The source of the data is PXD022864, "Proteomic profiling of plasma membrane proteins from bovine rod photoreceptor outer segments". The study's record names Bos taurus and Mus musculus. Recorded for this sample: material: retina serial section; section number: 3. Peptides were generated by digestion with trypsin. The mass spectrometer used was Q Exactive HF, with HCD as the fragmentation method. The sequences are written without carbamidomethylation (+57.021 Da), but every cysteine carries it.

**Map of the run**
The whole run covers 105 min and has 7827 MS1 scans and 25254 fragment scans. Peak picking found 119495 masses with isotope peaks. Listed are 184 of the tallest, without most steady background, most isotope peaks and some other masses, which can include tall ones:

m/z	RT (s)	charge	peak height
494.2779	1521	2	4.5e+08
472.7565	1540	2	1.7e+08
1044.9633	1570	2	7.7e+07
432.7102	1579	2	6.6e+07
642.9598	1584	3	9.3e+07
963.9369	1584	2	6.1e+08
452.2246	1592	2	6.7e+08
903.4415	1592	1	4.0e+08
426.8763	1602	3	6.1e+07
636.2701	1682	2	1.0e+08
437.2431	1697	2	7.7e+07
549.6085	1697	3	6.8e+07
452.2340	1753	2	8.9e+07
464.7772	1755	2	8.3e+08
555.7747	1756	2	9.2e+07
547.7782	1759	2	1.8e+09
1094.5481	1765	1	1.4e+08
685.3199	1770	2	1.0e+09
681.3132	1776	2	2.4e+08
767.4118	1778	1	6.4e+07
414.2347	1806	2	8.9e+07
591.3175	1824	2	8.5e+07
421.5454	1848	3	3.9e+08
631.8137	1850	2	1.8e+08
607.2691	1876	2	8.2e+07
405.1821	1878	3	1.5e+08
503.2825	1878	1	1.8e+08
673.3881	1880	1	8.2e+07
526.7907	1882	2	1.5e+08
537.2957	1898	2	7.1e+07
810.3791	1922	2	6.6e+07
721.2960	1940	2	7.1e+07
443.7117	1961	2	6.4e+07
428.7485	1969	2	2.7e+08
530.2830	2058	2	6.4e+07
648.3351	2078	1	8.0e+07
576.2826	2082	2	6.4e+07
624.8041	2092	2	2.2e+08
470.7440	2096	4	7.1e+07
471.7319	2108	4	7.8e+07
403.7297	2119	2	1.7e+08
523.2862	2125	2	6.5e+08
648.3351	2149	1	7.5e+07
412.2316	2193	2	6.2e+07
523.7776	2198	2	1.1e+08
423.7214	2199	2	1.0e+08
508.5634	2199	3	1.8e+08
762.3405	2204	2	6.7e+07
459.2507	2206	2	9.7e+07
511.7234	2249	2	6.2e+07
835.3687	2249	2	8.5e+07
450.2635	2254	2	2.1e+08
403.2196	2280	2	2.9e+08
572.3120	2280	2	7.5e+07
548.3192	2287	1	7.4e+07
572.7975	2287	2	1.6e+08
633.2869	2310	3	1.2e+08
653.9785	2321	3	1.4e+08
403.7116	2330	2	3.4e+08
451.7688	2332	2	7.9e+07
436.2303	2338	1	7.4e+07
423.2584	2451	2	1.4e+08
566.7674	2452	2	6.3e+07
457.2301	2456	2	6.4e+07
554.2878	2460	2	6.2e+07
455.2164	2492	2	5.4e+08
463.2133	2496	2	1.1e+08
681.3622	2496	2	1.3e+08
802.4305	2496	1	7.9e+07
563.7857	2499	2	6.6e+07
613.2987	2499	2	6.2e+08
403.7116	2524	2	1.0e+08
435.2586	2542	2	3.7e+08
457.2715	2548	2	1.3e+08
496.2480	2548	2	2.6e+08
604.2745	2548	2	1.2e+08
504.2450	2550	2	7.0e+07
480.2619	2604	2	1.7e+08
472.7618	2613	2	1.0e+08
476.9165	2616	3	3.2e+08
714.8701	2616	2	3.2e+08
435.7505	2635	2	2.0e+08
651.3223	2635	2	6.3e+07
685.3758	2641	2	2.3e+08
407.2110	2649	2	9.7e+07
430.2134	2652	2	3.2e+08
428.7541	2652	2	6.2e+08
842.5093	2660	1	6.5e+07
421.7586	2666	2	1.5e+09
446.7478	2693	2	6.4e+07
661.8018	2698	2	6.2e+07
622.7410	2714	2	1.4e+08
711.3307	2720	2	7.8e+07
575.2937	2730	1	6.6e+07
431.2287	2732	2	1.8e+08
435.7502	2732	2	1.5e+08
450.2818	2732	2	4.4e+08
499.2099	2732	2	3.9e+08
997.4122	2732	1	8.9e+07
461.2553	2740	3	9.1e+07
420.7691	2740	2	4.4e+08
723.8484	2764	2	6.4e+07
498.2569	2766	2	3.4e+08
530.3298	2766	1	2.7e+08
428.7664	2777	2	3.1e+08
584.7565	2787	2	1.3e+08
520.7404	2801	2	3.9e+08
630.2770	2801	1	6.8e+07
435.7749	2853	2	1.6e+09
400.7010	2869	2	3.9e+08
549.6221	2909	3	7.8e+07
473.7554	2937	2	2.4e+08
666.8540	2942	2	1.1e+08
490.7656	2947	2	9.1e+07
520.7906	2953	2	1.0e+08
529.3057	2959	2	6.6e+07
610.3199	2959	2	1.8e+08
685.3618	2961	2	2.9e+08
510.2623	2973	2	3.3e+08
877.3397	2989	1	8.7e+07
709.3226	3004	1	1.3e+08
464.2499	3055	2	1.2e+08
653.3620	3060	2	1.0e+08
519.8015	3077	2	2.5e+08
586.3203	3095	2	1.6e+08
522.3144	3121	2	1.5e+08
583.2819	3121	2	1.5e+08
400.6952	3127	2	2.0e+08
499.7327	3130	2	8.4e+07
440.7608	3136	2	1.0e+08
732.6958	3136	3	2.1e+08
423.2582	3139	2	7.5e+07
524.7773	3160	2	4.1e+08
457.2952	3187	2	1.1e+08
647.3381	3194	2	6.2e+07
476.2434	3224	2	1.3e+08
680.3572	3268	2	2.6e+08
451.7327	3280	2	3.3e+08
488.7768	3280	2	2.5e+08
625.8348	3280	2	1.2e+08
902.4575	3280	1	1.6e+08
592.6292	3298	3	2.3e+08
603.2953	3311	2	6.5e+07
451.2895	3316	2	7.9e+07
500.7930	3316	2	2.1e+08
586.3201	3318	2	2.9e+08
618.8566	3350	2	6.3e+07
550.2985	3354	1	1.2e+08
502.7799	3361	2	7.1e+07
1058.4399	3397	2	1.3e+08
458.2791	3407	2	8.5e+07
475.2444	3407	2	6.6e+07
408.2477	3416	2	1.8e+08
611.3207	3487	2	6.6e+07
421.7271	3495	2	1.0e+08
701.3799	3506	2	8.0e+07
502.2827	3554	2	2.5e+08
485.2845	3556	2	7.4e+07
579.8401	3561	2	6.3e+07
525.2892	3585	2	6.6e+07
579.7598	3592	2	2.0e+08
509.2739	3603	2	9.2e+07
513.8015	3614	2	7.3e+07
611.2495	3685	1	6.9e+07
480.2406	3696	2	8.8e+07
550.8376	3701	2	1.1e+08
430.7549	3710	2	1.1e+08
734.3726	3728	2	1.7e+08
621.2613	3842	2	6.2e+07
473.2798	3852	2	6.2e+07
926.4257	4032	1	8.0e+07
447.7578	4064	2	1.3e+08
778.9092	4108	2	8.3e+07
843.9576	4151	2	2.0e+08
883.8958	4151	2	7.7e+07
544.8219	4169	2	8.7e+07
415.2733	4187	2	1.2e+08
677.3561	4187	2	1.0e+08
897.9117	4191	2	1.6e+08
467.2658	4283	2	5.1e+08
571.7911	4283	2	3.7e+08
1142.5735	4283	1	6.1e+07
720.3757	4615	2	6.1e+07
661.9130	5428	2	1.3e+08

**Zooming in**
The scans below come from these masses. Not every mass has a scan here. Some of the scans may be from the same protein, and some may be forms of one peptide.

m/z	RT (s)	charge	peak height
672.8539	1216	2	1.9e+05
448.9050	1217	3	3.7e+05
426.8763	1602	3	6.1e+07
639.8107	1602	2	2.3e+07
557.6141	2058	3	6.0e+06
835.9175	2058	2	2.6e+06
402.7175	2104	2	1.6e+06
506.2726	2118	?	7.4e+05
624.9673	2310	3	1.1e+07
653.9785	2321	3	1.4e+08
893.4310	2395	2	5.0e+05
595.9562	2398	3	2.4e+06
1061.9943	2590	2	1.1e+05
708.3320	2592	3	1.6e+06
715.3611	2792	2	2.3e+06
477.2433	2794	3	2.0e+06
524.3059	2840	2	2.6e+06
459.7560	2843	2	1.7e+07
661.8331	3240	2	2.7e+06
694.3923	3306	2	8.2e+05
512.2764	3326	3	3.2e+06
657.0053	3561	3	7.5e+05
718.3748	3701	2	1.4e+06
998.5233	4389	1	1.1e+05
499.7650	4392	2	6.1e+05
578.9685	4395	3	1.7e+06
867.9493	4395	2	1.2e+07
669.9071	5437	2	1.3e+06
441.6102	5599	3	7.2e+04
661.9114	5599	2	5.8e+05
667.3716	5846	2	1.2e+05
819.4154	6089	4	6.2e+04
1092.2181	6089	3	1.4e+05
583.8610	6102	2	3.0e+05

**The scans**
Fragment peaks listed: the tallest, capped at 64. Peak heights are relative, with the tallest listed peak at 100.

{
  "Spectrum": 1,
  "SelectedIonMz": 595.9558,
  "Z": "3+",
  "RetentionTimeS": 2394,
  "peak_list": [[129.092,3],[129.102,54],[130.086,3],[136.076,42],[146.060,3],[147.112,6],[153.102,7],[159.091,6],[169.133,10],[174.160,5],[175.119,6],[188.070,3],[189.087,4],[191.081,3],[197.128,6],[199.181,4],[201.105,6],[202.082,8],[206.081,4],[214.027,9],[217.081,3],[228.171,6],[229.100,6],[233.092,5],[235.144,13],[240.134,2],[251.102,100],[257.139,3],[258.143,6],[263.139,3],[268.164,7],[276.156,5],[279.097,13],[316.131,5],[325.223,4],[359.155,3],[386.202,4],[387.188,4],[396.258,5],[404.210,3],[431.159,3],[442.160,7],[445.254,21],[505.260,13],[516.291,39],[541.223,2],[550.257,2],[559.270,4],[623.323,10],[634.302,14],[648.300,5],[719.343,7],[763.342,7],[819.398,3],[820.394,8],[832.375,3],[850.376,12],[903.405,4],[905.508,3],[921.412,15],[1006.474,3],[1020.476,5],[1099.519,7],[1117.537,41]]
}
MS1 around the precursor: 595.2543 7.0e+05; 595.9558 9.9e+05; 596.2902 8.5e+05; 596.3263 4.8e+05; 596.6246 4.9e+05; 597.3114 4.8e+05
Fragment ions: 147.11 y(1), 276.16 y(2), 404.21 y(3), 505.26 y(4), 634.30 y(5), 763.34 y(6), 850.38 y(7), 921.41 y(8), 1020.48 y(9), 1117.54 y(10), 559.27 y(10)^2, 623.32 y(11)^2, 279.10 b(2), 442.16 b(3), 541.22 b(4), 129.10 y(1)-H2O, 130.09 y(1)-NH3, 258.14 y(2)-H2O, 386.20 y(3)-H2O, 387.19 y(3)-NH3, 832.38 y(7)-H2O, 903.41 y(8)-H2O, 1099.52 y(10)-H2O, 550.26 y(10)-H2O^2, 1006.47 b(9)-NH3, 251.10 a(2), 169.13 internal-PV-CO, 189.09 internal-SE-CO, 197.13 internal-PV, 217.08 internal-SE, 228.17 internal-VK, 235.14 internal-YV-CO, 263.14 internal-YV, 268.16 internal-PVA, 325.22 internal-VKP, 359.16 internal-ETQ, 396.26 internal-KPVA, 136.08 imm(Y)
Putative peptide: DYYVKPVASEETQEK (almost certain, 99%)
From: S-arrestin (Sag, P20443)

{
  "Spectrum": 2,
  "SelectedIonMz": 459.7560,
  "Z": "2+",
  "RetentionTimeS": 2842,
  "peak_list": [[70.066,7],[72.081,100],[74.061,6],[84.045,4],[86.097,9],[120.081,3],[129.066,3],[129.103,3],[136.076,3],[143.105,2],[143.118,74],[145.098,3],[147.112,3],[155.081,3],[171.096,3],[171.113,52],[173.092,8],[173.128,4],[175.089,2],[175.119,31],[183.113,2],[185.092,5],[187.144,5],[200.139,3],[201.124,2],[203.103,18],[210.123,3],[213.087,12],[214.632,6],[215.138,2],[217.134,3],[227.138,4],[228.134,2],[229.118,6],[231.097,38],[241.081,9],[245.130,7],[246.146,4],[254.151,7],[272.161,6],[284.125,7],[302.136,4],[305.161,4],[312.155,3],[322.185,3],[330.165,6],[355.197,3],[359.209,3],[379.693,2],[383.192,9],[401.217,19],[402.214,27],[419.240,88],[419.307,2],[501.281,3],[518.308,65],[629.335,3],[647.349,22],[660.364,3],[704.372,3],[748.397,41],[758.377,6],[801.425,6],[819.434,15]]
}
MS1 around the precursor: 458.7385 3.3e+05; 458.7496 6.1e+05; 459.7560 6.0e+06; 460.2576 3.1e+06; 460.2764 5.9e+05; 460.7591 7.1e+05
Fragment ions: 175.12 y(1), 322.19 y(2), 419.24 y(3), 518.31 y(4), 647.35 y(5), 748.40 y(6), 819.43 y(7), 171.11 b(2), 272.16 b(3), 305.16 y(2)-NH3, 402.21 y(3)-NH3, 501.28 y(4)-NH3, 629.34 y(5)-H2O, 801.43 y(7)-H2O, 401.22 y(7)-H2O^2, 254.15 b(3)-H2O, 383.19 b(4)-H2O, 143.12 a(2), 145.10 internal-AT-CO, 155.08 internal-AT-H2O, 173.09 internal-AT, 201.12 internal-EV-CO, 203.10 internal-TE-CO, 213.09 internal-TE-H2O, 217.13 internal-PF-CO, 229.12 internal-EV, 231.10 internal-TE, 245.13 internal-PF, 284.13 internal-ATE-H2O, 302.14 internal-ATE, 312.16 internal-TEV-H2O, 330.17 internal-TEV, 70.07 imm(P), 72.08 imm(V), 74.06 imm(T), 84.05 imm(E-H2O), 120.08 imm(F)
Putative peptide: VATEVPFR (almost certain, 99%)
From: S-arrestin (Sag, P20443)

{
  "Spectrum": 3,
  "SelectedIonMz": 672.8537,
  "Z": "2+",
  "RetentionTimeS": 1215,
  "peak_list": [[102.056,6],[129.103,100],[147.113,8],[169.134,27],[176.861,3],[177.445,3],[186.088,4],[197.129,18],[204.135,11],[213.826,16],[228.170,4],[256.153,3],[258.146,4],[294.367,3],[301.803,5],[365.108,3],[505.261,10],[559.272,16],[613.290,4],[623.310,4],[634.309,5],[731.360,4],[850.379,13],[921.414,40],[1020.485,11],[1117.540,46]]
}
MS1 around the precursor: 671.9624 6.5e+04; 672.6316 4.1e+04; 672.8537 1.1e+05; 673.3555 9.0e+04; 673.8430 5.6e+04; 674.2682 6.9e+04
Against scan 1, this peptide measures about 441.15 Da lighter. Recurring here: scan 1's y(1), y(4), y(5), y(7), y(8), y(9), y(10) and y(10)^2.
Fragment ions: 147.11 y(1), 505.26 y(4), 634.31 y(5), 850.38 y(7), 921.41 y(8), 1020.49 y(9), 1117.54 y(10), 559.27 y(10)^2, 228.17 b(2), 129.10 y(1)-H2O, 258.15 y(2)-H2O, 169.13 internal-PV-CO, 197.13 internal-PV, 102.06 imm(E)
Putative peptide: VKPVASEETQEK (almost certain, 99%)
From: S-arrestin (Sag, P20443)

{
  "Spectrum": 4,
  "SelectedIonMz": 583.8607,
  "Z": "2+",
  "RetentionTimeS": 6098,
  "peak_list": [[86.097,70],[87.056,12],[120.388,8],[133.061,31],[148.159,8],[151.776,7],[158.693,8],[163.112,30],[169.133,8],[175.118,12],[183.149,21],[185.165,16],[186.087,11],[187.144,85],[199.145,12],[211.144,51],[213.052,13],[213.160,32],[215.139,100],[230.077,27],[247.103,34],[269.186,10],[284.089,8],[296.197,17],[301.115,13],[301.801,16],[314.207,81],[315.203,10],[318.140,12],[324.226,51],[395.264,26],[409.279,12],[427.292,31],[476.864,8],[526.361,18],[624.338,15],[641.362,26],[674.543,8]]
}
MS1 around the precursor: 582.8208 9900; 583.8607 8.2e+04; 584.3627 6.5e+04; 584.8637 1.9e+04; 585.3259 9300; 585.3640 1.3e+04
Fragment ions: 133.06 y(1), 247.10 y(2), 318.14 y(3), 641.36 y(6), 215.14 b(2), 314.21 b(3), 427.29 b(4), 526.36 b(5), 230.08 y(2)-NH3, 301.12 y(3)-NH3, 624.34 y(6)-NH3, 296.20 b(3)-H2O, 409.28 b(4)-H2O, 187.14 a(2), 183.15 internal-PL-CO, 185.17 internal-LV-CO, 186.09 internal-AN, 211.14 internal-PL, 213.16 internal-LV, 324.23 internal-PLL, 395.26 internal-PLLA, 86.10 imm(L/I), 87.06 imm(N)
Putative peptide: TLVLVPLLANN (almost certain, 99%)
From: S-arrestin (Sag, P20443)

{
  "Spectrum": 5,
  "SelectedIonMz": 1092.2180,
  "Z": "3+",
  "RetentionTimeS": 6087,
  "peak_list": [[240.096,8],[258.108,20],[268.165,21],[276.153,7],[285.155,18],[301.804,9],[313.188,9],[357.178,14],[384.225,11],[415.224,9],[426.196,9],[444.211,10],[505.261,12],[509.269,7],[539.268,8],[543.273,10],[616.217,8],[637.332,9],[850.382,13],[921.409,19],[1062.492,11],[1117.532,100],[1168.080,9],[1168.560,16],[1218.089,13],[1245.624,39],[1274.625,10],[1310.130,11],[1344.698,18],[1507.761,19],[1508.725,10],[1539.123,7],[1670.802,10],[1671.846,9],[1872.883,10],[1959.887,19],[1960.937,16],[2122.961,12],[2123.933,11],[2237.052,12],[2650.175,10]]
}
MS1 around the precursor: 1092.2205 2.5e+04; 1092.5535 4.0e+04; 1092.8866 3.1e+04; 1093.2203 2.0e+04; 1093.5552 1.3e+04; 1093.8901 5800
Relative to scan 1, the neutral mass is about 1488.79 Da heavier. The peaks in common include that scan's y(2), y(4), y(7), y(8) and y(10).
Fragment ions: 276.15 y(2), 505.26 y(4), 850.38 y(7), 921.41 y(8), 1117.53 y(10), 1245.62 y(11), 1344.70 y(12), 1507.76 y(13), 1670.80 y(14), 1872.88 y(16), 1959.89 y(17), 2122.96 y(18), 1168.08 y(20)^2, 1274.63 y(22)^2, 1310.13 y(23)^2, 415.22 b(4), 543.27 b(5), 268.17 b(3)-H2O, 240.10 internal-EQ-H2O, 258.11 internal-EQ, 285.16 internal-ANV, 313.19 internal-QIA, 357.18 internal-VEQ, 384.23 internal-ANVV, 444.21 internal-SVEQ
Putative peptide: VSVEQIANVVLYSSDYYVKPVASEETQEK (almost certain, 99%)
From: S-arrestin (Sag, P20443)

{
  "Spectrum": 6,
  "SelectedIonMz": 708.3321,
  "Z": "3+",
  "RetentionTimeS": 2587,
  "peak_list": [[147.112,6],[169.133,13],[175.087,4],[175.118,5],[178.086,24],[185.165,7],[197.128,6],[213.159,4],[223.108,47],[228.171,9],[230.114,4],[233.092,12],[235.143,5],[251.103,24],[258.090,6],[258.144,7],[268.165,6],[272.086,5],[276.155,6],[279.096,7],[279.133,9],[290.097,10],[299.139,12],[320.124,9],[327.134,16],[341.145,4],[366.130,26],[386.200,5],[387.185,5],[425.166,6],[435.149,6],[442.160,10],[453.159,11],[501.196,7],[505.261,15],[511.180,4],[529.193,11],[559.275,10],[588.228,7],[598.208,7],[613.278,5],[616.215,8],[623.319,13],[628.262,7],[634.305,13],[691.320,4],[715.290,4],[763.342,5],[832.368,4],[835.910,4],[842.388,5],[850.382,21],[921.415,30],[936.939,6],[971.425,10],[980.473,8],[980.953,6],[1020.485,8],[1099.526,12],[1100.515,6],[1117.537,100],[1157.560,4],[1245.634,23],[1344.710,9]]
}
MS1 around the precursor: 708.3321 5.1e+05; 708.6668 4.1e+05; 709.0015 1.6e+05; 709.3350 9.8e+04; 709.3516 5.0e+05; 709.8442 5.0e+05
Against scan 1, this peptide measures about 337.13 Da heavier. Recurring here: that scan's y(5), y(6), y(7), y(8), y(9), y(10), y(10)^2 and y(11)^2. Moved by the same mass: scan 1's b(2) to 616.22 (b(5) here).
Fragment ions: 147.11 y(1), 276.16 y(2), 505.26 y(4), 634.31 y(5), 763.34 y(6), 850.38 y(7), 921.42 y(8), 1020.49 y(9), 1117.54 y(10), 559.28 y(10)^2, 1245.63 y(11), 623.32 y(11)^2, 1344.71 y(12), 835.91 y(14)^2, 936.94 y(16)^2, 980.47 y(17)^2, 251.10 b(2), 453.16 b(4), 616.22 b(5), 258.14 y(2)-H2O, 386.20 y(3)-H2O, 387.19 y(3)-NH3, 832.37 y(7)-H2O, 1099.53 y(10)-H2O, 1100.52 y(10)-NH3, 233.09 b(2)-H2O, 320.12 b(3)-H2O, 435.15 b(4)-H2O, 598.21 b(5)-H2O, 223.11 a(2), 425.17 a(4), 588.23 a(5), 169.13 internal-PV-CO, 197.13 internal-PV, 228.17 internal-VK, 230.11 internal-TQ, 268.17 internal-PVA, 272.09 internal-SSD-H2O, 279.10 internal-DY, 290.10 internal-SSD, 299.14 internal-YY-CO, 327.13 internal-YY, 366.13 internal-SDY, 442.16 internal-DYY, 529.19 internal-SDYY, 613.28 internal-PVASEE
Putative peptide: YSSDYYVKPVASEETQEK (almost certain, 99%)
From: S-arrestin (Sag, P20443)

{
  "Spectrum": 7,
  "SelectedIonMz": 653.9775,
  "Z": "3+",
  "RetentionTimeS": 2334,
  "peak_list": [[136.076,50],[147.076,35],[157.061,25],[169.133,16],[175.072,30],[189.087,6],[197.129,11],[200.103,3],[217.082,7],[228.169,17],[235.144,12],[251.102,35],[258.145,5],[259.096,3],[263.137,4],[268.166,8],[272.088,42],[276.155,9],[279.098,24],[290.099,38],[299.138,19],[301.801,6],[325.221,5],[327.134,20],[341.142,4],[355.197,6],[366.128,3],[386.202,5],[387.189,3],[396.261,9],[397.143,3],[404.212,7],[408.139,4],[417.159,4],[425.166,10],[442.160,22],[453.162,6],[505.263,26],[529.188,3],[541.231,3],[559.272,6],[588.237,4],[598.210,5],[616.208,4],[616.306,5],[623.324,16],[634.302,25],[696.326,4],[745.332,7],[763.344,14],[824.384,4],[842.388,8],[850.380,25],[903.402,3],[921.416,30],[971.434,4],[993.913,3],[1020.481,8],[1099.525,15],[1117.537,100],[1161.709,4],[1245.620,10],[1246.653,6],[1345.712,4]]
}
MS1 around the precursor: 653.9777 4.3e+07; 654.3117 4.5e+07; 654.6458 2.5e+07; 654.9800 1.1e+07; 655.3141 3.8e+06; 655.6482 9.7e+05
Relative to scan 6, the neutral mass is about 163.06 Da lighter. Recurring here: scan 6's y(6), y(7), y(8), y(9), y(10), y(10)^2, y(11) and y(11)^2. Shifted by that mass: scan 6's b(4) to 290.10 (b(3) here), b(5) to 453.16 (b(4) here).
Fragment ions: 276.16 y(2), 404.21 y(3), 505.26 y(4), 634.30 y(5), 763.34 y(6), 850.38 y(7), 921.42 y(8), 1020.48 y(9), 1117.54 y(10), 559.27 y(10)^2, 1245.62 y(11), 623.32 y(11)^2, 175.07 b(2), 290.10 b(3), 453.16 b(4), 258.15 y(2)-H2O, 386.20 y(3)-H2O, 387.19 y(3)-NH3, 745.33 y(6)-H2O, 903.40 y(8)-H2O, 1099.53 y(10)-H2O, 157.06 b(2)-H2O, 272.09 b(3)-H2O, 598.21 b(5)-H2O, 147.08 a(2), 425.17 a(4), 169.13 internal-PV-CO, 189.09 internal-SE-CO, 197.13 internal-PV, 217.08 internal-SE, 228.17 internal-VK, 235.14 internal-YV-CO, 251.10 internal-DY-CO, 263.14 internal-YV, 268.17 internal-PVA, 279.10 internal-DY, 299.14 internal-YY-CO, 325.22 internal-VKP, 327.13 internal-YY, 355.20 internal-PVAS, 366.13 internal-SDY, 396.26 internal-KPVA, 417.16 internal-ASEE, 442.16 internal-DYY, 541.23 internal-DYYV, 136.08 imm(Y)
Putative peptide: SSDYYVKPVASEETQEK (almost certain, 99%)
From: S-arrestin (Sag, P20443)

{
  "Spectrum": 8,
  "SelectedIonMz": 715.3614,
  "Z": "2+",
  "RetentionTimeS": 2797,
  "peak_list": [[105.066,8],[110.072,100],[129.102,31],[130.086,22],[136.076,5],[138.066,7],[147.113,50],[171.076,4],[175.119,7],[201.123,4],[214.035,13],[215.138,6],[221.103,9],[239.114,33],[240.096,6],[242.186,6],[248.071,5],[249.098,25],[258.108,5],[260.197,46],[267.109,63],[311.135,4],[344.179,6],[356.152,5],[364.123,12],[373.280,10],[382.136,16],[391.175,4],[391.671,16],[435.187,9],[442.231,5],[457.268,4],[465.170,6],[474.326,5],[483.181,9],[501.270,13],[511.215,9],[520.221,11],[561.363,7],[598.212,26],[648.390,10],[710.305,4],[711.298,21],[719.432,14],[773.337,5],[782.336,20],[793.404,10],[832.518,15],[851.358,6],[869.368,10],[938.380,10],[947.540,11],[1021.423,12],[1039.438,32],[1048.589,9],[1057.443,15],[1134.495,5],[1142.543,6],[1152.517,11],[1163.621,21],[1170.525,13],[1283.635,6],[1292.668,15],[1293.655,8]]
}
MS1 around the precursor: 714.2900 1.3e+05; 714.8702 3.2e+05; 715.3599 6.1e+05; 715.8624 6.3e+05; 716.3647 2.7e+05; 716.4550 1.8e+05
Fragment ions: 147.11 y(1), 260.20 y(2), 373.28 y(3), 474.33 y(4), 561.36 y(5), 648.39 y(6), 719.43 y(7), 832.52 y(8), 947.54 y(9), 1048.59 y(10), 1163.62 y(11), 1292.67 y(12), 267.11 b(2), 382.14 b(3), 483.18 b(4), 598.21 b(5), 711.30 b(6), 356.15 b(6)^2, 782.34 b(7), 391.67 b(7)^2, 869.37 b(8), 435.19 b(8)^2, 1057.44 b(10), 1170.53 b(11), 1283.64 b(12), 129.10 y(1)-H2O, 130.09 y(1)-NH3, 242.19 y(2)-H2O, 249.10 b(2)-H2O, 364.12 b(3)-H2O, 465.17 b(4)-H2O, 851.36 b(8)-H2O, 938.38 b(9)-H2O, 1039.44 b(10)-H2O, 520.22 b(10)-H2O^2, 1152.52 b(11)-H2O, 239.11 a(2), 1142.54 a(11), 215.14 internal-TI, 110.07 imm(H)
Putative peptide: HEDTN[+0.9840]LASSTIIK (almost certain, 99%)
From: S-arrestin (Sag, P20443)

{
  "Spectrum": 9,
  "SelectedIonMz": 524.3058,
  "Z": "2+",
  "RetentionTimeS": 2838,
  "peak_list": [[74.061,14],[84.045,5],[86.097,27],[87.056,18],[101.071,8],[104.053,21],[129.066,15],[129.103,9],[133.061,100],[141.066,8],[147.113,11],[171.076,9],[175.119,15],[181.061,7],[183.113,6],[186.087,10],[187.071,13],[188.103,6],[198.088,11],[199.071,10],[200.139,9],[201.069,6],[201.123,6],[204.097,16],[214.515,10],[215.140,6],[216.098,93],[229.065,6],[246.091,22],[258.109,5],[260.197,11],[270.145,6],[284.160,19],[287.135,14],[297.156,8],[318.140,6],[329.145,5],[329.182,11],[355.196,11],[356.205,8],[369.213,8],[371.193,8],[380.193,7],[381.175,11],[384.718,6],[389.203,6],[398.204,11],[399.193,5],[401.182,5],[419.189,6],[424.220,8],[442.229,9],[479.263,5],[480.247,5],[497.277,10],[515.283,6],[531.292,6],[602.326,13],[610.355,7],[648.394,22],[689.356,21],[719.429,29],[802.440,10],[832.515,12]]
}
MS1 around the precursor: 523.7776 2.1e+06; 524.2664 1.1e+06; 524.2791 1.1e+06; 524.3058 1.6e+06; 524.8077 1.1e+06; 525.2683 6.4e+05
Against scan 8, this peptide measures about 382.11 Da lighter. Recurring here: scan 8's y(1), y(2), y(6), y(7) and y(8). Shifted by that mass: scan 8's b(5) to 216.10 (b(2) here), b(6) to 329.18 (b(3) here).
Fragment ions: 147.11 y(1), 260.20 y(2), 648.39 y(6), 719.43 y(7), 832.52 y(8), 216.10 b(2), 329.18 b(3), 129.10 y(1)-H2O, 198.09 b(2)-H2O, 199.07 b(2)-NH3, 74.06 a(1), 188.10 a(2), 389.20 internal-SSTI, 86.10 imm(L/I), 87.06 imm(N)
Putative peptide: TNLASSTIIK (almost certain, 99%)
From: S-arrestin (Sag, P20443)

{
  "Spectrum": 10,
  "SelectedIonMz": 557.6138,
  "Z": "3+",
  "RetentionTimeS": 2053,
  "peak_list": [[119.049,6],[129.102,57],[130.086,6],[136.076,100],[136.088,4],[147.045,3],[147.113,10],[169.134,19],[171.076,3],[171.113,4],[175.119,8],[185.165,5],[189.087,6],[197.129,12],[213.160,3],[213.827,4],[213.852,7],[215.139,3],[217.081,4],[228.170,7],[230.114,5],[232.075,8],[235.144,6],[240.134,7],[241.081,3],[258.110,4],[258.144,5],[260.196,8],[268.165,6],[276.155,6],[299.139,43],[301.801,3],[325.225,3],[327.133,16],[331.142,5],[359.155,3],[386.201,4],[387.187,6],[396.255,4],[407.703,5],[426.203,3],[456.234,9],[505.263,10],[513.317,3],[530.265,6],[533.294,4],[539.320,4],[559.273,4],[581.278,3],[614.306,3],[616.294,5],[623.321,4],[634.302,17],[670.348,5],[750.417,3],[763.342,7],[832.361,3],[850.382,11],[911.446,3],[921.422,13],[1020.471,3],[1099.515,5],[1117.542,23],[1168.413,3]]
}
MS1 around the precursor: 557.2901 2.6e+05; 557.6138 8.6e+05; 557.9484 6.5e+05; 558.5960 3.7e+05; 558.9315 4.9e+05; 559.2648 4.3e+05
Compared with scan 1, this peptide measures about 115.03 Da lighter. Recurring here: that scan's y(5), y(6), y(7), y(8), y(9), y(10), y(10)^2 and y(11)^2. Shifted by that mass: scan 1's b(3) to 327.13 (b(2) here), b(4) to 426.20 (b(3) here).
Fragment ions: 147.11 y(1), 276.16 y(2), 505.26 y(4), 634.30 y(5), 763.34 y(6), 850.38 y(7), 921.42 y(8), 1020.47 y(9), 1117.54 y(10), 559.27 y(10)^2, 623.32 y(11)^2, 327.13 b(2), 426.20 b(3), 750.42 b(6), 129.10 y(1)-H2O, 130.09 y(1)-NH3, 258.14 y(2)-H2O, 386.20 y(3)-H2O, 387.19 y(3)-NH3, 616.29 y(5)-H2O, 832.36 y(7)-H2O, 1099.52 y(10)-H2O, 614.31 y(11)-H2O^2, 299.14 a(2), 169.13 internal-PV-CO, 171.11 internal-VA, 189.09 internal-SE-CO, 197.13 internal-PV, 217.08 internal-SE, 228.17 internal-VK, 230.11 internal-TQ, 258.11 internal-QE, 268.17 internal-PVA, 325.23 internal-VKP, 359.16 internal-ETQ, 136.08 imm(Y)
Putative peptide: YYVKPVASEETQEK (almost certain, 99%)
From: S-arrestin (Sag, P20443)

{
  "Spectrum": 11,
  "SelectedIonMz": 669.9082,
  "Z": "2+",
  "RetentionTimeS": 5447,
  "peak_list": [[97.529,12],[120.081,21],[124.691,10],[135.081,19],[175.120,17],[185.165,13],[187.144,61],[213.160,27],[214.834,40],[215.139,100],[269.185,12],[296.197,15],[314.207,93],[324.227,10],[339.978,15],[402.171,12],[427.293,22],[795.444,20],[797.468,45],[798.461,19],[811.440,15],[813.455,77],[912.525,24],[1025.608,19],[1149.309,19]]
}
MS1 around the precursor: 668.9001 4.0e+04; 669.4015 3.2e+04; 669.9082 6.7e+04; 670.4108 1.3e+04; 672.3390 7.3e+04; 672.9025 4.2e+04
Fragment ions: 175.12 y(1), 813.46 y(7), 912.53 y(8), 1025.61 y(9), 215.14 b(2), 314.21 b(3), 427.29 b(4), 296.20 b(3)-H2O, 187.14 a(2), 185.17 internal-LV-CO, 213.16 internal-LV
Putative peptide: TLVLVP[+15.9949]LLANNR (less likely, 35%)
From: S-arrestin (Sag, P20443), if the peptide is right

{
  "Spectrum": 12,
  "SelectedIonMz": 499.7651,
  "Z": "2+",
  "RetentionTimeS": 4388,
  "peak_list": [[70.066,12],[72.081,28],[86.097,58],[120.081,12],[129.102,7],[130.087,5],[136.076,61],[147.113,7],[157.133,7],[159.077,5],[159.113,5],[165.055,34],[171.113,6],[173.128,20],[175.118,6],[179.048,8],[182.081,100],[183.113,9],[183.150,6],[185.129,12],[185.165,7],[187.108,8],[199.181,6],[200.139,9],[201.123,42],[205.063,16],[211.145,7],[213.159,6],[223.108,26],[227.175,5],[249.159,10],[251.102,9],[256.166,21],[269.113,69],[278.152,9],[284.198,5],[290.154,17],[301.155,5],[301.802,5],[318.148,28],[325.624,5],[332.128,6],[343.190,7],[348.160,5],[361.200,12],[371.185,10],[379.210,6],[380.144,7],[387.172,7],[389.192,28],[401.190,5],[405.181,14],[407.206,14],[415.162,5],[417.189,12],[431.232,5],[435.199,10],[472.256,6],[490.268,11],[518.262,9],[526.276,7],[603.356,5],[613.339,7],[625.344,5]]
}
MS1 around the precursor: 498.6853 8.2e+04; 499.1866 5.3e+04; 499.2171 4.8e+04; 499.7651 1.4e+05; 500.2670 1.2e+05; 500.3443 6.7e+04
Fragment ions: 182.08 y(1), 269.11 y(2), 201.12 b(2), 348.16 b(3), 405.18 b(4), 518.26 b(5), 251.10 y(2)-H2O, 183.11 b(2)-H2O, 387.17 b(4)-H2O, 613.34 b(6)-H2O, 173.13 a(2), 490.27 a(5), 159.11 internal-VS-CO, 171.11 internal-GI, 185.17 internal-LV-CO, 187.11 internal-VS, 199.18 internal-IL-CO, 205.06 internal-M[+15.9949]G, 213.16 internal-LV, 227.18 internal-IL, 284.20 internal-GIL, 318.15 internal-M[+15.9949]GI, 431.23 internal-M[+15.9949]GIL, 72.08 imm(V), 86.10 imm(L/I), 136.08 imm(Y)
Putative peptide: TVM[+15.9949]GILVSY (almost certain, 99%)
From: S-arrestin (Sag, P20443)

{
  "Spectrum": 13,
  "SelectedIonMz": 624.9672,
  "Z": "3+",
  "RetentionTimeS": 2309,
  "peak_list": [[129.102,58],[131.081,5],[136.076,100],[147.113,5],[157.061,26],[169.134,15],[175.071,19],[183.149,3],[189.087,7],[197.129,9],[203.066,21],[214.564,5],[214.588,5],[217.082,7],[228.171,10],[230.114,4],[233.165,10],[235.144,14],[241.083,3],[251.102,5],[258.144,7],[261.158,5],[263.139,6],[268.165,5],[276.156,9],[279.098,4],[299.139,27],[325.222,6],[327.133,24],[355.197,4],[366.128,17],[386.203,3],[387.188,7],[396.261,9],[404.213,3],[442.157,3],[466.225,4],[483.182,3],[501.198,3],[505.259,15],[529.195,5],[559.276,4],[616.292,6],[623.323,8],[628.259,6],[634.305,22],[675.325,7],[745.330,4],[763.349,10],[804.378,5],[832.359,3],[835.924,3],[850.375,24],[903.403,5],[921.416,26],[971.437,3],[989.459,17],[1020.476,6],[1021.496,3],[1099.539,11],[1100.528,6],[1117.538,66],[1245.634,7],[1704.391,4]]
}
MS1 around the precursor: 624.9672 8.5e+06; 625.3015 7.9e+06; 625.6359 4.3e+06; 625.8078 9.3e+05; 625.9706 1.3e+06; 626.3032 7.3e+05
Relative to scan 7, the neutral mass is about 87.03 Da lighter. Recurring here: that scan's y(6), y(7), y(8), y(9), y(10), y(10)^2, y(11) and y(11)^2. Moved by the same mass: scan 7's b(3) to 203.07 (b(2) here), b(4) to 366.13 (b(3) here).
Fragment ions: 147.11 y(1), 276.16 y(2), 404.21 y(3), 505.26 y(4), 634.31 y(5), 763.35 y(6), 850.38 y(7), 921.42 y(8), 1020.48 y(9), 1117.54 y(10), 559.28 y(10)^2, 1245.63 y(11), 623.32 y(11)^2, 835.92 y(14)^2, 203.07 b(2), 366.13 b(3), 529.20 b(4), 628.26 b(5), 129.10 y(1)-H2O, 258.14 y(2)-H2O, 386.20 y(3)-H2O, 387.19 y(3)-NH3, 616.29 y(5)-H2O, 745.33 y(6)-H2O, 832.36 y(7)-H2O, 903.40 y(8)-H2O, 1099.54 y(10)-H2O, 1100.53 y(10)-NH3, 175.07 a(2), 501.20 a(4), 169.13 internal-PV-CO, 189.09 internal-SE-CO, 197.13 internal-PV, 217.08 internal-SE, 228.17 internal-VK, 230.11 internal-TQ, 235.14 internal-YV-CO, 251.10 internal-DY-CO, 263.14 internal-YV, 268.17 internal-PVA, 279.10 internal-DY, 299.14 internal-YY-CO, 325.22 internal-VKP, 327.13 internal-YY, 355.20 internal-PVAS, 396.26 internal-KPVA, 136.08 imm(Y)
Putative peptide: SDYYVKPVASEETQEK (almost certain, 99%)
From: S-arrestin (Sag, P20443)

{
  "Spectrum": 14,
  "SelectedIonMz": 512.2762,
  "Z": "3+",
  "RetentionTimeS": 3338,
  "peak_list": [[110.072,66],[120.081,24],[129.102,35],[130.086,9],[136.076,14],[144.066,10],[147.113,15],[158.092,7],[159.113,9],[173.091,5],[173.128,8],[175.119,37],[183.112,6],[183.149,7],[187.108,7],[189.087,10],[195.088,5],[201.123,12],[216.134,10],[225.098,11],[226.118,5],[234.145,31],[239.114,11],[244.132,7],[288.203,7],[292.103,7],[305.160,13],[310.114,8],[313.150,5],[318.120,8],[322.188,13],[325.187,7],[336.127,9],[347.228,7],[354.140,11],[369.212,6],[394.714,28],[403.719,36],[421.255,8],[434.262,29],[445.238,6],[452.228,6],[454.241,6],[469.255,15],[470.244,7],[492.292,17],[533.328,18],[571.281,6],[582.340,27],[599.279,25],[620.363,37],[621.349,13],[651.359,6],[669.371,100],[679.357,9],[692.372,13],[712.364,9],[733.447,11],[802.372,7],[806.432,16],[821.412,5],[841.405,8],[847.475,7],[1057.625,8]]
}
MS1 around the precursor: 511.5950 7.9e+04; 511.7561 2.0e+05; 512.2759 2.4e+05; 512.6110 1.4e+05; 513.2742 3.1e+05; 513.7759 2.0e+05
Fragment ions: 147.11 y(1), 234.15 y(2), 347.23 y(3), 434.26 y(4), 533.33 y(5), 620.36 y(6), 733.45 y(7), 847.48 y(8), 1057.63 y(10), 802.37 b(7), 129.10 y(1)-H2O, 130.09 y(1)-NH3, 216.13 y(2)-H2O
Putative peptide: M[+15.9949]SDKPLNLSVSLSK (almost certain, 98%)
From: S-arrestin (Sag, P20443)

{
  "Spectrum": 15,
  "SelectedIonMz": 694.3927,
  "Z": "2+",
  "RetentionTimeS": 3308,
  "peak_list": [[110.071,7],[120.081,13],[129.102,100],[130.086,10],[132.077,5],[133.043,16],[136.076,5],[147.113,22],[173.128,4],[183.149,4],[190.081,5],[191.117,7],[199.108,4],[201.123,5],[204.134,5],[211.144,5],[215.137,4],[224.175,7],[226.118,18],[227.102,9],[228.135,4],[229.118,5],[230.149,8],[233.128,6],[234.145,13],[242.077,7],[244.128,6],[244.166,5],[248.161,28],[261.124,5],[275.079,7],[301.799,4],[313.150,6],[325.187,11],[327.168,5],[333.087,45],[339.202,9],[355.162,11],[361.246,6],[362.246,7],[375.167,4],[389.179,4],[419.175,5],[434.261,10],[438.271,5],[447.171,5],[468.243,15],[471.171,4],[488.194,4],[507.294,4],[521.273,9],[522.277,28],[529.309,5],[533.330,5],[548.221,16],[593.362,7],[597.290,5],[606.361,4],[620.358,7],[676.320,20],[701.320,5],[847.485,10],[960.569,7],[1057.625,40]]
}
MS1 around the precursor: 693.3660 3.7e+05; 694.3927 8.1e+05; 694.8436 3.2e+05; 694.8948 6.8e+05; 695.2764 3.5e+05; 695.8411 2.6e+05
Relative to scan 14, the neutral mass is about 147.04 Da lighter. Recurring here: scan 14's y(1), y(2), y(4), y(5), y(6), y(8) and y(10).
Fragment ions: 147.11 y(1), 234.15 y(2), 434.26 y(4), 533.33 y(5), 620.36 y(6), 847.49 y(8), 960.57 y(9), 1057.63 y(10), 529.31 y(10)^2, 593.36 y(11)^2, 521.27 b(10)^2, 129.10 y(1)-H2O, 130.09 y(1)-NH3, 313.15 b(3)-H2O, 325.19 internal-PLN, 438.27 internal-PLNL
Putative peptide: SDKPLNLSVSLSK (almost certain, 99%)
From: S-arrestin (Sag, P20443)

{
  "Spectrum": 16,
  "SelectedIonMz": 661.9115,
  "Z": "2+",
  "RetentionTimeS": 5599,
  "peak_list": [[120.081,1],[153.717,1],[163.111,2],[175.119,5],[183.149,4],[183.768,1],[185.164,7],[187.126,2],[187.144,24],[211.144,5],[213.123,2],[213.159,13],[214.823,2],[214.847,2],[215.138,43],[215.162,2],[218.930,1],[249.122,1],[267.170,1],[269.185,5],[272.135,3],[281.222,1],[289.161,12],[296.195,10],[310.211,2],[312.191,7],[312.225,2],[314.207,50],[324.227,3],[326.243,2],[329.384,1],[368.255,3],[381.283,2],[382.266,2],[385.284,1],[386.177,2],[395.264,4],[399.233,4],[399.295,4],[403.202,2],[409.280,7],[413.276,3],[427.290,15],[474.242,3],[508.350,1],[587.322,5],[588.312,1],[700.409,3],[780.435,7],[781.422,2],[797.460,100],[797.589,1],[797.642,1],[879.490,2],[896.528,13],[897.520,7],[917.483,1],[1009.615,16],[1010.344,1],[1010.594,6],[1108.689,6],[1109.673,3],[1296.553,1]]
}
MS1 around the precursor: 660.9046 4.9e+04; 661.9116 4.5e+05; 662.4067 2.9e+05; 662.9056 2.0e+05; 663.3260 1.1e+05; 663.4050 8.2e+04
Compared with scan 4, this peptide measures about 156.10 Da heavier. Recurring here: scan 4's b(2), b(3) and b(4). Shifted by that mass: scan 4's y(1) to 289.16 (y(2) here), y(2) to 403.20 (y(3) here), y(3) to 474.24 (y(4) here), y(6) to 797.46 (y(7) here).
Fragment ions: 175.12 y(1), 289.16 y(2), 403.20 y(3), 474.24 y(4), 587.32 y(5), 700.41 y(6), 797.46 y(7), 399.23 y(7)^2, 896.53 y(8), 1009.62 y(9), 1108.69 y(10), 215.14 b(2), 314.21 b(3), 427.29 b(4), 272.14 y(2)-NH3, 386.18 y(3)-NH3, 780.44 y(7)-NH3, 296.20 b(3)-H2O, 409.28 b(4)-H2O, 508.35 b(5)-H2O, 187.14 a(2), 399.30 a(4), 183.15 internal-PL-CO, 185.16 internal-LV-CO, 211.14 internal-PL, 213.16 internal-LV, 310.21 internal-LVP, 312.23 internal-VLV, 324.23 internal-PLL, 326.24 internal-LVL, 395.26 internal-PLLA
Putative peptide: TLVLVPLLANNR (almost certain, 99%)
From: S-arrestin (Sag, P20443)

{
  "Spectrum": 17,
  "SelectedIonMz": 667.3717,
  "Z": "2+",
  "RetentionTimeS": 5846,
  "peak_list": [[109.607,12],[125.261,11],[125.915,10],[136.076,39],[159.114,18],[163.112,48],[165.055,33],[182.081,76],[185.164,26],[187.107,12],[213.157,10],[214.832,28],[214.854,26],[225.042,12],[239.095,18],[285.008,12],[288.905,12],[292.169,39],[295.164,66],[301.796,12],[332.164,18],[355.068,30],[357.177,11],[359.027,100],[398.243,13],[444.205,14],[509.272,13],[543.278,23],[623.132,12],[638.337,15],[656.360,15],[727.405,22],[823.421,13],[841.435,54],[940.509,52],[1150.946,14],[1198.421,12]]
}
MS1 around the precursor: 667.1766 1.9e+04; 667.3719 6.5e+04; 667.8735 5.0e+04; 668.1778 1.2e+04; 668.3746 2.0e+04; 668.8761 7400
Fragment ions: 182.08 y(1), 295.16 y(2), 187.11 b(2), 543.28 b(5), 656.36 b(6), 727.41 b(7), 841.44 b(8), 940.51 b(9), 823.42 b(8)-H2O, 159.11 a(2), 357.18 internal-VEQ, 444.21 internal-SVEQ, 136.08 imm(Y)
Putative peptide: VSVEQIANVVLY (almost certain, 99%)
From: S-arrestin (Sag, P20443)

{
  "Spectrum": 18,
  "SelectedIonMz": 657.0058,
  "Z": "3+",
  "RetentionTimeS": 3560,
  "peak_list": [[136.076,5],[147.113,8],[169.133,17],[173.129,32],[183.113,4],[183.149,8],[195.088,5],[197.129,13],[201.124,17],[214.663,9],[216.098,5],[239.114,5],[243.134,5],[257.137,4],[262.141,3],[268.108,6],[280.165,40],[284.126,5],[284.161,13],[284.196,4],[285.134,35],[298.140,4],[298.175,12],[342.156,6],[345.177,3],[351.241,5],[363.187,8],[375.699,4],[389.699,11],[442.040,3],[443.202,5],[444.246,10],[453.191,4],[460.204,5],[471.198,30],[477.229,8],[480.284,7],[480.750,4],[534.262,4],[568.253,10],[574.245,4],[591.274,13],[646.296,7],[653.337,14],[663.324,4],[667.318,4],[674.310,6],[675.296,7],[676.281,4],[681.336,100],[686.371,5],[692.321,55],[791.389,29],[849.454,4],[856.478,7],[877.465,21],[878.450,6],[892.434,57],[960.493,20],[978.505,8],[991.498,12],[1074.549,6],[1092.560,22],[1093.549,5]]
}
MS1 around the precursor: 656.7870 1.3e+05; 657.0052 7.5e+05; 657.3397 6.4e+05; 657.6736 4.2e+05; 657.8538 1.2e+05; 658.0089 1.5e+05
Fragment ions: 147.11 y(1), 262.14 y(2), 363.19 y(3), 477.23 y(4), 591.27 y(5), 692.32 y(6), 791.39 y(7), 892.43 y(8), 991.50 y(9), 1092.56 y(10), 285.13 b(2), 342.16 b(3), 471.20 b(4), 568.25 b(5), 681.34 b(6), 389.70 b(7)^2, 877.47 b(8), 978.51 b(9), 345.18 y(3)-H2O, 460.20 y(4)-NH3, 574.25 y(5)-NH3, 674.31 y(6)-H2O, 675.30 y(6)-NH3, 1074.55 y(10)-H2O, 453.19 b(4)-H2O, 663.32 b(6)-H2O, 960.49 b(9)-H2O, 480.75 b(9)-H2O^2, 257.14 a(2), 443.20 a(4), 653.34 a(6), 169.13 internal-PV-CO, 173.13 internal-VT-CO, 183.11 internal-VT-H2O, 195.09 internal-HG, 197.13 internal-PV, 201.12 internal-VT, 216.10 internal-TN, 280.17 internal-PVT-H2O, 284.13 internal-GEP, 298.18 internal-PVT
Putative peptide: FHGEPIPVTVTVTNNTDK (almost certain, 99%)
From: S-arrestin (Sag, P20443)

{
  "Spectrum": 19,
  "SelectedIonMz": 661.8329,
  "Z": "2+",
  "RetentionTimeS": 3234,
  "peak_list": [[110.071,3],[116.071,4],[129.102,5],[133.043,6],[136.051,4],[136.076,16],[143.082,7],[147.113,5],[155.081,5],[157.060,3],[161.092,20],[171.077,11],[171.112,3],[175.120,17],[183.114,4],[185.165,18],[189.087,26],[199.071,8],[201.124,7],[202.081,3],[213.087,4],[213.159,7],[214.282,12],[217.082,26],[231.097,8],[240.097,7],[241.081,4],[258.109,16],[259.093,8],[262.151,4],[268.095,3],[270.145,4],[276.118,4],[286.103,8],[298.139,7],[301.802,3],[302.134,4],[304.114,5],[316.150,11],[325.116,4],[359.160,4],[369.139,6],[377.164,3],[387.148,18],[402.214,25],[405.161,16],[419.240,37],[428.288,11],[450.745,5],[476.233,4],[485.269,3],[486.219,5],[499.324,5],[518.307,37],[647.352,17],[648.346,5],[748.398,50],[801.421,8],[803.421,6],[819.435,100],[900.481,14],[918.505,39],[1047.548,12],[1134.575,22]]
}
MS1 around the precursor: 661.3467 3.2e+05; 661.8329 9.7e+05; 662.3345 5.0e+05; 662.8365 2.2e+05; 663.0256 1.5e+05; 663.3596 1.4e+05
Compared with scan 2, this peptide measures about 404.15 Da heavier. The peaks in common include scan 2's y(1), y(3), y(4), y(5), y(6) and y(7).
Fragment ions: 175.12 y(1), 419.24 y(3), 518.31 y(4), 647.35 y(5), 748.40 y(6), 819.44 y(7), 918.51 y(8), 1047.55 y(9), 1134.58 y(10), 189.09 b(2), 276.12 b(3), 405.16 b(4), 402.21 y(3)-NH3, 801.42 y(7)-H2O, 450.75 y(8)-H2O^2, 171.08 b(2)-H2O, 258.11 b(3)-H2O, 387.15 b(4)-H2O, 486.22 b(5)-H2O, 161.09 a(2), 377.16 a(4), 171.11 internal-VA, 199.07 internal-SE-H2O, 213.09 internal-TE-H2O, 217.08 internal-SE, 231.10 internal-TE, 286.10 internal-SSE-H2O, 298.14 internal-SEV-H2O, 302.13 internal-ATE, 304.11 internal-SSE, 316.15 internal-SEV
Putative peptide: TSSEVATEVPFR (almost certain, 99%)
From: S-arrestin (Sag, P20443)

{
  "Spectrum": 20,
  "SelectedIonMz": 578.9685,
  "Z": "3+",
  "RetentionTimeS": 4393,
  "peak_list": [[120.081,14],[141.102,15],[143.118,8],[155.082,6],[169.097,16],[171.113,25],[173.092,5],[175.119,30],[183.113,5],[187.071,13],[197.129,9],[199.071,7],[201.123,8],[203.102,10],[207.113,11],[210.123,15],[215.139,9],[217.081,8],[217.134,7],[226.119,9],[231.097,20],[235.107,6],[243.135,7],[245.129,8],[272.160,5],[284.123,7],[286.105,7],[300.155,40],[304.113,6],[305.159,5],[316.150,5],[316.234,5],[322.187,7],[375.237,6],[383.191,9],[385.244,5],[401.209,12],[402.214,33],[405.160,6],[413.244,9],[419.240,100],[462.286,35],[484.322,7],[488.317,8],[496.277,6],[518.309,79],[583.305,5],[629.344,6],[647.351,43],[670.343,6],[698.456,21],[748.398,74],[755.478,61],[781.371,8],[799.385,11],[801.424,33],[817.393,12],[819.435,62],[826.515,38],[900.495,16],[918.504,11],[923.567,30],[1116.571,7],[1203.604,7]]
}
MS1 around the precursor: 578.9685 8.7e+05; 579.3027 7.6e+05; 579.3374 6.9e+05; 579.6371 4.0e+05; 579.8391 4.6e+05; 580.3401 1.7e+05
Relative to scan 19, this peptide measures about 412.23 Da heavier. Recurring here: that scan's y(1), y(3), y(4), y(5), y(6), y(7) and y(8). Moved by the same mass: that scan's b(4) to 817.39 (b(8) here).
Fragment ions: 175.12 y(1), 322.19 y(2), 419.24 y(3), 210.12 y(3)^2, 518.31 y(4), 647.35 y(5), 748.40 y(6), 819.44 y(7), 918.50 y(8), 171.11 b(2), 300.16 b(3), 413.24 b(4), 817.39 b(8), 305.16 y(2)-NH3, 402.21 y(3)-NH3, 629.34 y(5)-H2O, 801.42 y(7)-H2O, 900.50 y(8)-H2O, 1116.57 y(10)-H2O, 1203.60 y(11)-H2O, 496.28 b(5)-H2O, 583.31 b(6)-H2O, 670.34 b(7)-H2O, 799.39 b(8)-H2O, 143.12 a(2), 272.16 a(3), 385.24 a(4), 155.08 internal-AT-H2O, 173.09 internal-AT, 187.07 internal-GE, 197.13 internal-VP, 199.07 internal-SE-H2O, 203.10 internal-TE-CO, 215.14 internal-LT, 217.08 internal-SE, 217.13 internal-PF-CO, 231.10 internal-TE, 243.14 internal-EL, 245.13 internal-PF, 286.11 internal-SSE-H2O, 304.11 internal-SSE, 316.15 internal-SEV, 405.16 internal-TSSE, 120.08 imm(F)
Putative peptide: LGELTSSEVATEVPFR (almost certain, 99%)
From: S-arrestin (Sag, P20443)

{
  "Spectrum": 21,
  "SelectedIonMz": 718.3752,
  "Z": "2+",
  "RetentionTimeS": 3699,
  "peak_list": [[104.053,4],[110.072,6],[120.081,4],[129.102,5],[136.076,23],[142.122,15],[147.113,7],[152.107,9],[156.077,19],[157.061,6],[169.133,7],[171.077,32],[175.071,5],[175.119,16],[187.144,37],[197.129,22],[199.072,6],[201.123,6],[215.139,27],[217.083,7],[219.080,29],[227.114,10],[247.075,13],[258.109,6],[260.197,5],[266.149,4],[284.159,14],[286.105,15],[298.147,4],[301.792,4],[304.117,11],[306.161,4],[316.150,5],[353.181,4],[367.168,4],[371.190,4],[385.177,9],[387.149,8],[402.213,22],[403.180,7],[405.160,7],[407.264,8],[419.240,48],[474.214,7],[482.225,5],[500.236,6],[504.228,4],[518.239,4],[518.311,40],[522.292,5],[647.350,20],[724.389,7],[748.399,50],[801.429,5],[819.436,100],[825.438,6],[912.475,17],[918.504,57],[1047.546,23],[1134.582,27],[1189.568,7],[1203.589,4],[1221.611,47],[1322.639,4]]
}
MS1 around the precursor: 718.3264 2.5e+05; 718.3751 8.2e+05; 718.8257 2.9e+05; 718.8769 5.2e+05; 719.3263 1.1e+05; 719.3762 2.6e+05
Against scan 19, this peptide measures about 113.08 Da heavier. Recurring here: that scan's y(3), y(4), y(5), y(6), y(7), y(8), y(9) and y(10).
Fragment ions: 175.12 y(1), 419.24 y(3), 518.31 y(4), 647.35 y(5), 748.40 y(6), 819.44 y(7), 918.50 y(8), 1047.55 y(9), 1134.58 y(10), 1221.61 y(11), 215.14 b(2), 402.21 y(3)-NH3, 801.43 y(7)-H2O, 1203.59 y(11)-H2O, 197.13 b(2)-H2O, 284.16 b(3)-H2O, 371.19 b(4)-H2O, 500.24 b(5)-H2O, 187.14 a(2), 157.06 internal-SS-H2O, 175.07 internal-SS, 199.07 internal-SE-H2O, 217.08 internal-SE, 316.15 internal-SEV, 403.18 internal-SSEV, 405.16 internal-TSSE, 120.08 imm(F)
Putative peptide: LTSSEVATEVPFR (almost certain, 99%)
From: S-arrestin (Sag, P20443)

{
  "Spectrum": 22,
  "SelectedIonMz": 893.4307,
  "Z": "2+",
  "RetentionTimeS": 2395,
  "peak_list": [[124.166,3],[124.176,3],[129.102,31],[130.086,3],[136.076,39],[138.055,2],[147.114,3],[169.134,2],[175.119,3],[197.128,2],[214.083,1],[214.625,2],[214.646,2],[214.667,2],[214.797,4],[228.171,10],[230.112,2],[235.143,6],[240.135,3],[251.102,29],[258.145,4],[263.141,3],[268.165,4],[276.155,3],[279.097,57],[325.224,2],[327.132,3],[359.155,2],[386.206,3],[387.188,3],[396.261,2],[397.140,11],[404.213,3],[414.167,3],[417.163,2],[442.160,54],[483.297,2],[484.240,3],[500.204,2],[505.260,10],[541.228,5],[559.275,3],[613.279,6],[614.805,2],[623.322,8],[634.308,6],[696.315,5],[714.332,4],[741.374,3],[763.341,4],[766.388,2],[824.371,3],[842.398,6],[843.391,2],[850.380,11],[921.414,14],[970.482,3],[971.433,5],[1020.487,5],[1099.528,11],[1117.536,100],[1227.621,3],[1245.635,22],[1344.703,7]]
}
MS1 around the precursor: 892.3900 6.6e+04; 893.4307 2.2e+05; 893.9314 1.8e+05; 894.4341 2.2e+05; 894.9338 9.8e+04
Same neutral mass as scan 1, at another charge and at about the same time. The peaks in common include scan 1's y(5), y(6), y(7), y(8), y(9), y(10), y(10)^2 and y(11)^2.
Fragment ions: 147.11 y(1), 276.16 y(2), 404.21 y(3), 505.26 y(4), 634.31 y(5), 763.34 y(6), 850.38 y(7), 921.41 y(8), 1020.49 y(9), 1117.54 y(10), 559.28 y(10)^2, 1245.64 y(11), 623.32 y(11)^2, 1344.70 y(12), 279.10 b(2), 442.16 b(3), 541.23 b(4), 766.39 b(6), 129.10 y(1)-H2O, 130.09 y(1)-NH3, 258.15 y(2)-H2O, 386.21 y(3)-H2O, 387.19 y(3)-NH3, 1099.53 y(10)-H2O, 1227.62 y(11)-H2O, 614.81 y(11)-NH3^2, 251.10 a(2), 414.17 a(3), 169.13 internal-PV-CO, 197.13 internal-PV, 228.17 internal-VK, 230.11 internal-TQ, 235.14 internal-YV-CO, 263.14 internal-YV, 268.17 internal-PVA, 325.22 internal-VKP, 327.13 internal-YY, 359.16 internal-ETQ, 396.26 internal-KPVA, 417.16 internal-ASEE, 484.24 internal-PVASE, 613.28 internal-PVASEE, 136.08 imm(Y)
Putative peptide: DYYVKPVASEETQEK (almost certain, 99%)
From: S-arrestin (Sag, P20443)

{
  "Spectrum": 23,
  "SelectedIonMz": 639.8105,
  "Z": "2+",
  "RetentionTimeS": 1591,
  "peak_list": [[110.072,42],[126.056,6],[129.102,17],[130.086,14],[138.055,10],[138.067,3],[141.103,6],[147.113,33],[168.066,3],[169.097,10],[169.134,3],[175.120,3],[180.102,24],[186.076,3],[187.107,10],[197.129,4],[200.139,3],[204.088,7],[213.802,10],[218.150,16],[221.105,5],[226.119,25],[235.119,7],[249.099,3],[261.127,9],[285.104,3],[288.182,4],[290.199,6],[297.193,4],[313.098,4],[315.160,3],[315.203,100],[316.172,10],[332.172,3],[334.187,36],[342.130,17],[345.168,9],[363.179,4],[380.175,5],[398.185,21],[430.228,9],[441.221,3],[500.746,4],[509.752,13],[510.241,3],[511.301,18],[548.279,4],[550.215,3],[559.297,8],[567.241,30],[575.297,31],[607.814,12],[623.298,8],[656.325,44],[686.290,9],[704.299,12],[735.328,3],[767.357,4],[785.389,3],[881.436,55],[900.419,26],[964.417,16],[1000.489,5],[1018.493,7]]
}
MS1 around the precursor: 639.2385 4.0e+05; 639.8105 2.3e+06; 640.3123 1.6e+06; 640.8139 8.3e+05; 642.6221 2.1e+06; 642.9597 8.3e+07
Fragment ions: 147.11 y(1), 218.15 y(2), 315.20 y(3), 430.23 y(4), 656.33 y(6), 881.44 y(8), 441.22 y(8)^2, 1018.49 y(9), 509.75 y(9)^2, 261.13 b(2), 398.19 b(3), 623.30 b(5), 964.42 b(8), 129.10 y(1)-H2O, 130.09 y(1)-NH3, 200.14 y(2)-H2O, 297.19 y(3)-H2O, 767.36 y(7)-NH3, 1000.49 y(9)-H2O, 500.75 y(9)-H2O^2, 197.13 b(2)-CH4SO, 334.19 b(3)-CH4SO, 380.18 b(3)-H2O, 559.30 b(5)-CH4SO, 785.39 b(7)-CH4SO, 900.42 b(8)-CH4SO, 607.81 prec-CH4SO^2, 141.10 internal-PA-CO, 169.10 internal-PA, 226.12 internal-PQ, 235.12 internal-HP, 285.10 internal-M[+15.9949]H, 342.13 internal-PED, 363.18 internal-HPQ, 567.24 internal-PQPED, 110.07 imm(H)
Putative peptide: LM[+15.9949]HPQPEDPAK (almost certain, 99%)
From: S-arrestin (Sag, P20443)

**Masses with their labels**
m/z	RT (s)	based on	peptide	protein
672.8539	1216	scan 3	VKPVASEETQEK	Sag
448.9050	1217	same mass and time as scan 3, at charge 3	VKPVASEETQEK	Sag
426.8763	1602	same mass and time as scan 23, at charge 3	LM[+15.9949]HPQPEDPAK	Sag
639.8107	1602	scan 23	LM[+15.9949]HPQPEDPAK	Sag
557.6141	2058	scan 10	YYVKPVASEETQEK	Sag
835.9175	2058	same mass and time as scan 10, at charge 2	YYVKPVASEETQEK	Sag
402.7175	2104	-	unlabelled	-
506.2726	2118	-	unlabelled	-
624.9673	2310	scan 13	SDYYVKPVASEETQEK	Sag
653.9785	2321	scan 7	SSDYYVKPVASEETQEK	Sag
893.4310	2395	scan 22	DYYVKPVASEETQEK	Sag
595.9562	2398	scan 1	DYYVKPVASEETQEK	Sag
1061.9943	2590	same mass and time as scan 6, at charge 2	YSSDYYVKPVASEETQEK	Sag
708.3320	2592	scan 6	YSSDYYVKPVASEETQEK	Sag
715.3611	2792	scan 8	HEDTN[+0.9840]LASSTIIK	Sag
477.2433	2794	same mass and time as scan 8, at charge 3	HEDTN[+0.9840]LASSTIIK	Sag
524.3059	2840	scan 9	TNLASSTIIK	Sag
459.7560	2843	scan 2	VATEVPFR	Sag
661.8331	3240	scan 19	TSSEVATEVPFR	Sag
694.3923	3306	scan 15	SDKPLNLSVSLSK	Sag
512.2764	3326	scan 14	M[+15.9949]SDKPLNLSVSLSK	Sag
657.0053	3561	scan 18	FHGEPIPVTVTVTNNTDK	Sag
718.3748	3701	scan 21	LTSSEVATEVPFR	Sag
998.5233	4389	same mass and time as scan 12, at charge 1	TVM[+15.9949]GILVSY	Sag
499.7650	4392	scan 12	TVM[+15.9949]GILVSY	Sag
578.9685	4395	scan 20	LGELTSSEVATEVPFR	Sag
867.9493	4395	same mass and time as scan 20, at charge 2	LGELTSSEVATEVPFR	Sag
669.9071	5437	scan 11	TLVLVP[+15.9949]LLANNR (only a guess)	Sag, if the peptide is right
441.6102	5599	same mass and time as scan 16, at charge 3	TLVLVPLLANNR	Sag
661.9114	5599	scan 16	TLVLVPLLANNR	Sag
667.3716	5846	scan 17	VSVEQIANVVLY	Sag
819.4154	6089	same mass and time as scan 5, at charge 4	VSVEQIANVVLYSSDYYVKPVASEETQEK	Sag
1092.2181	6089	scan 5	VSVEQIANVVLYSSDYYVKPVASEETQEK	Sag
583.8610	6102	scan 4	TLVLVPLLANN	Sag

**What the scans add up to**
- Scans 1, 2, 3, 4, 5, 6, 7, 8, 9, 10, 12, 13, 14, 15, 16, 17, 18, 19, 20, 21, 22 and 23: 21 peptides of S-arrestin (Sag, P20443). These scans cover residues 199-212, 216-233, 240-268, 278-289, 302-314, 320-328 and 340-366 of its 403 residues. Scan 11 may belong here too.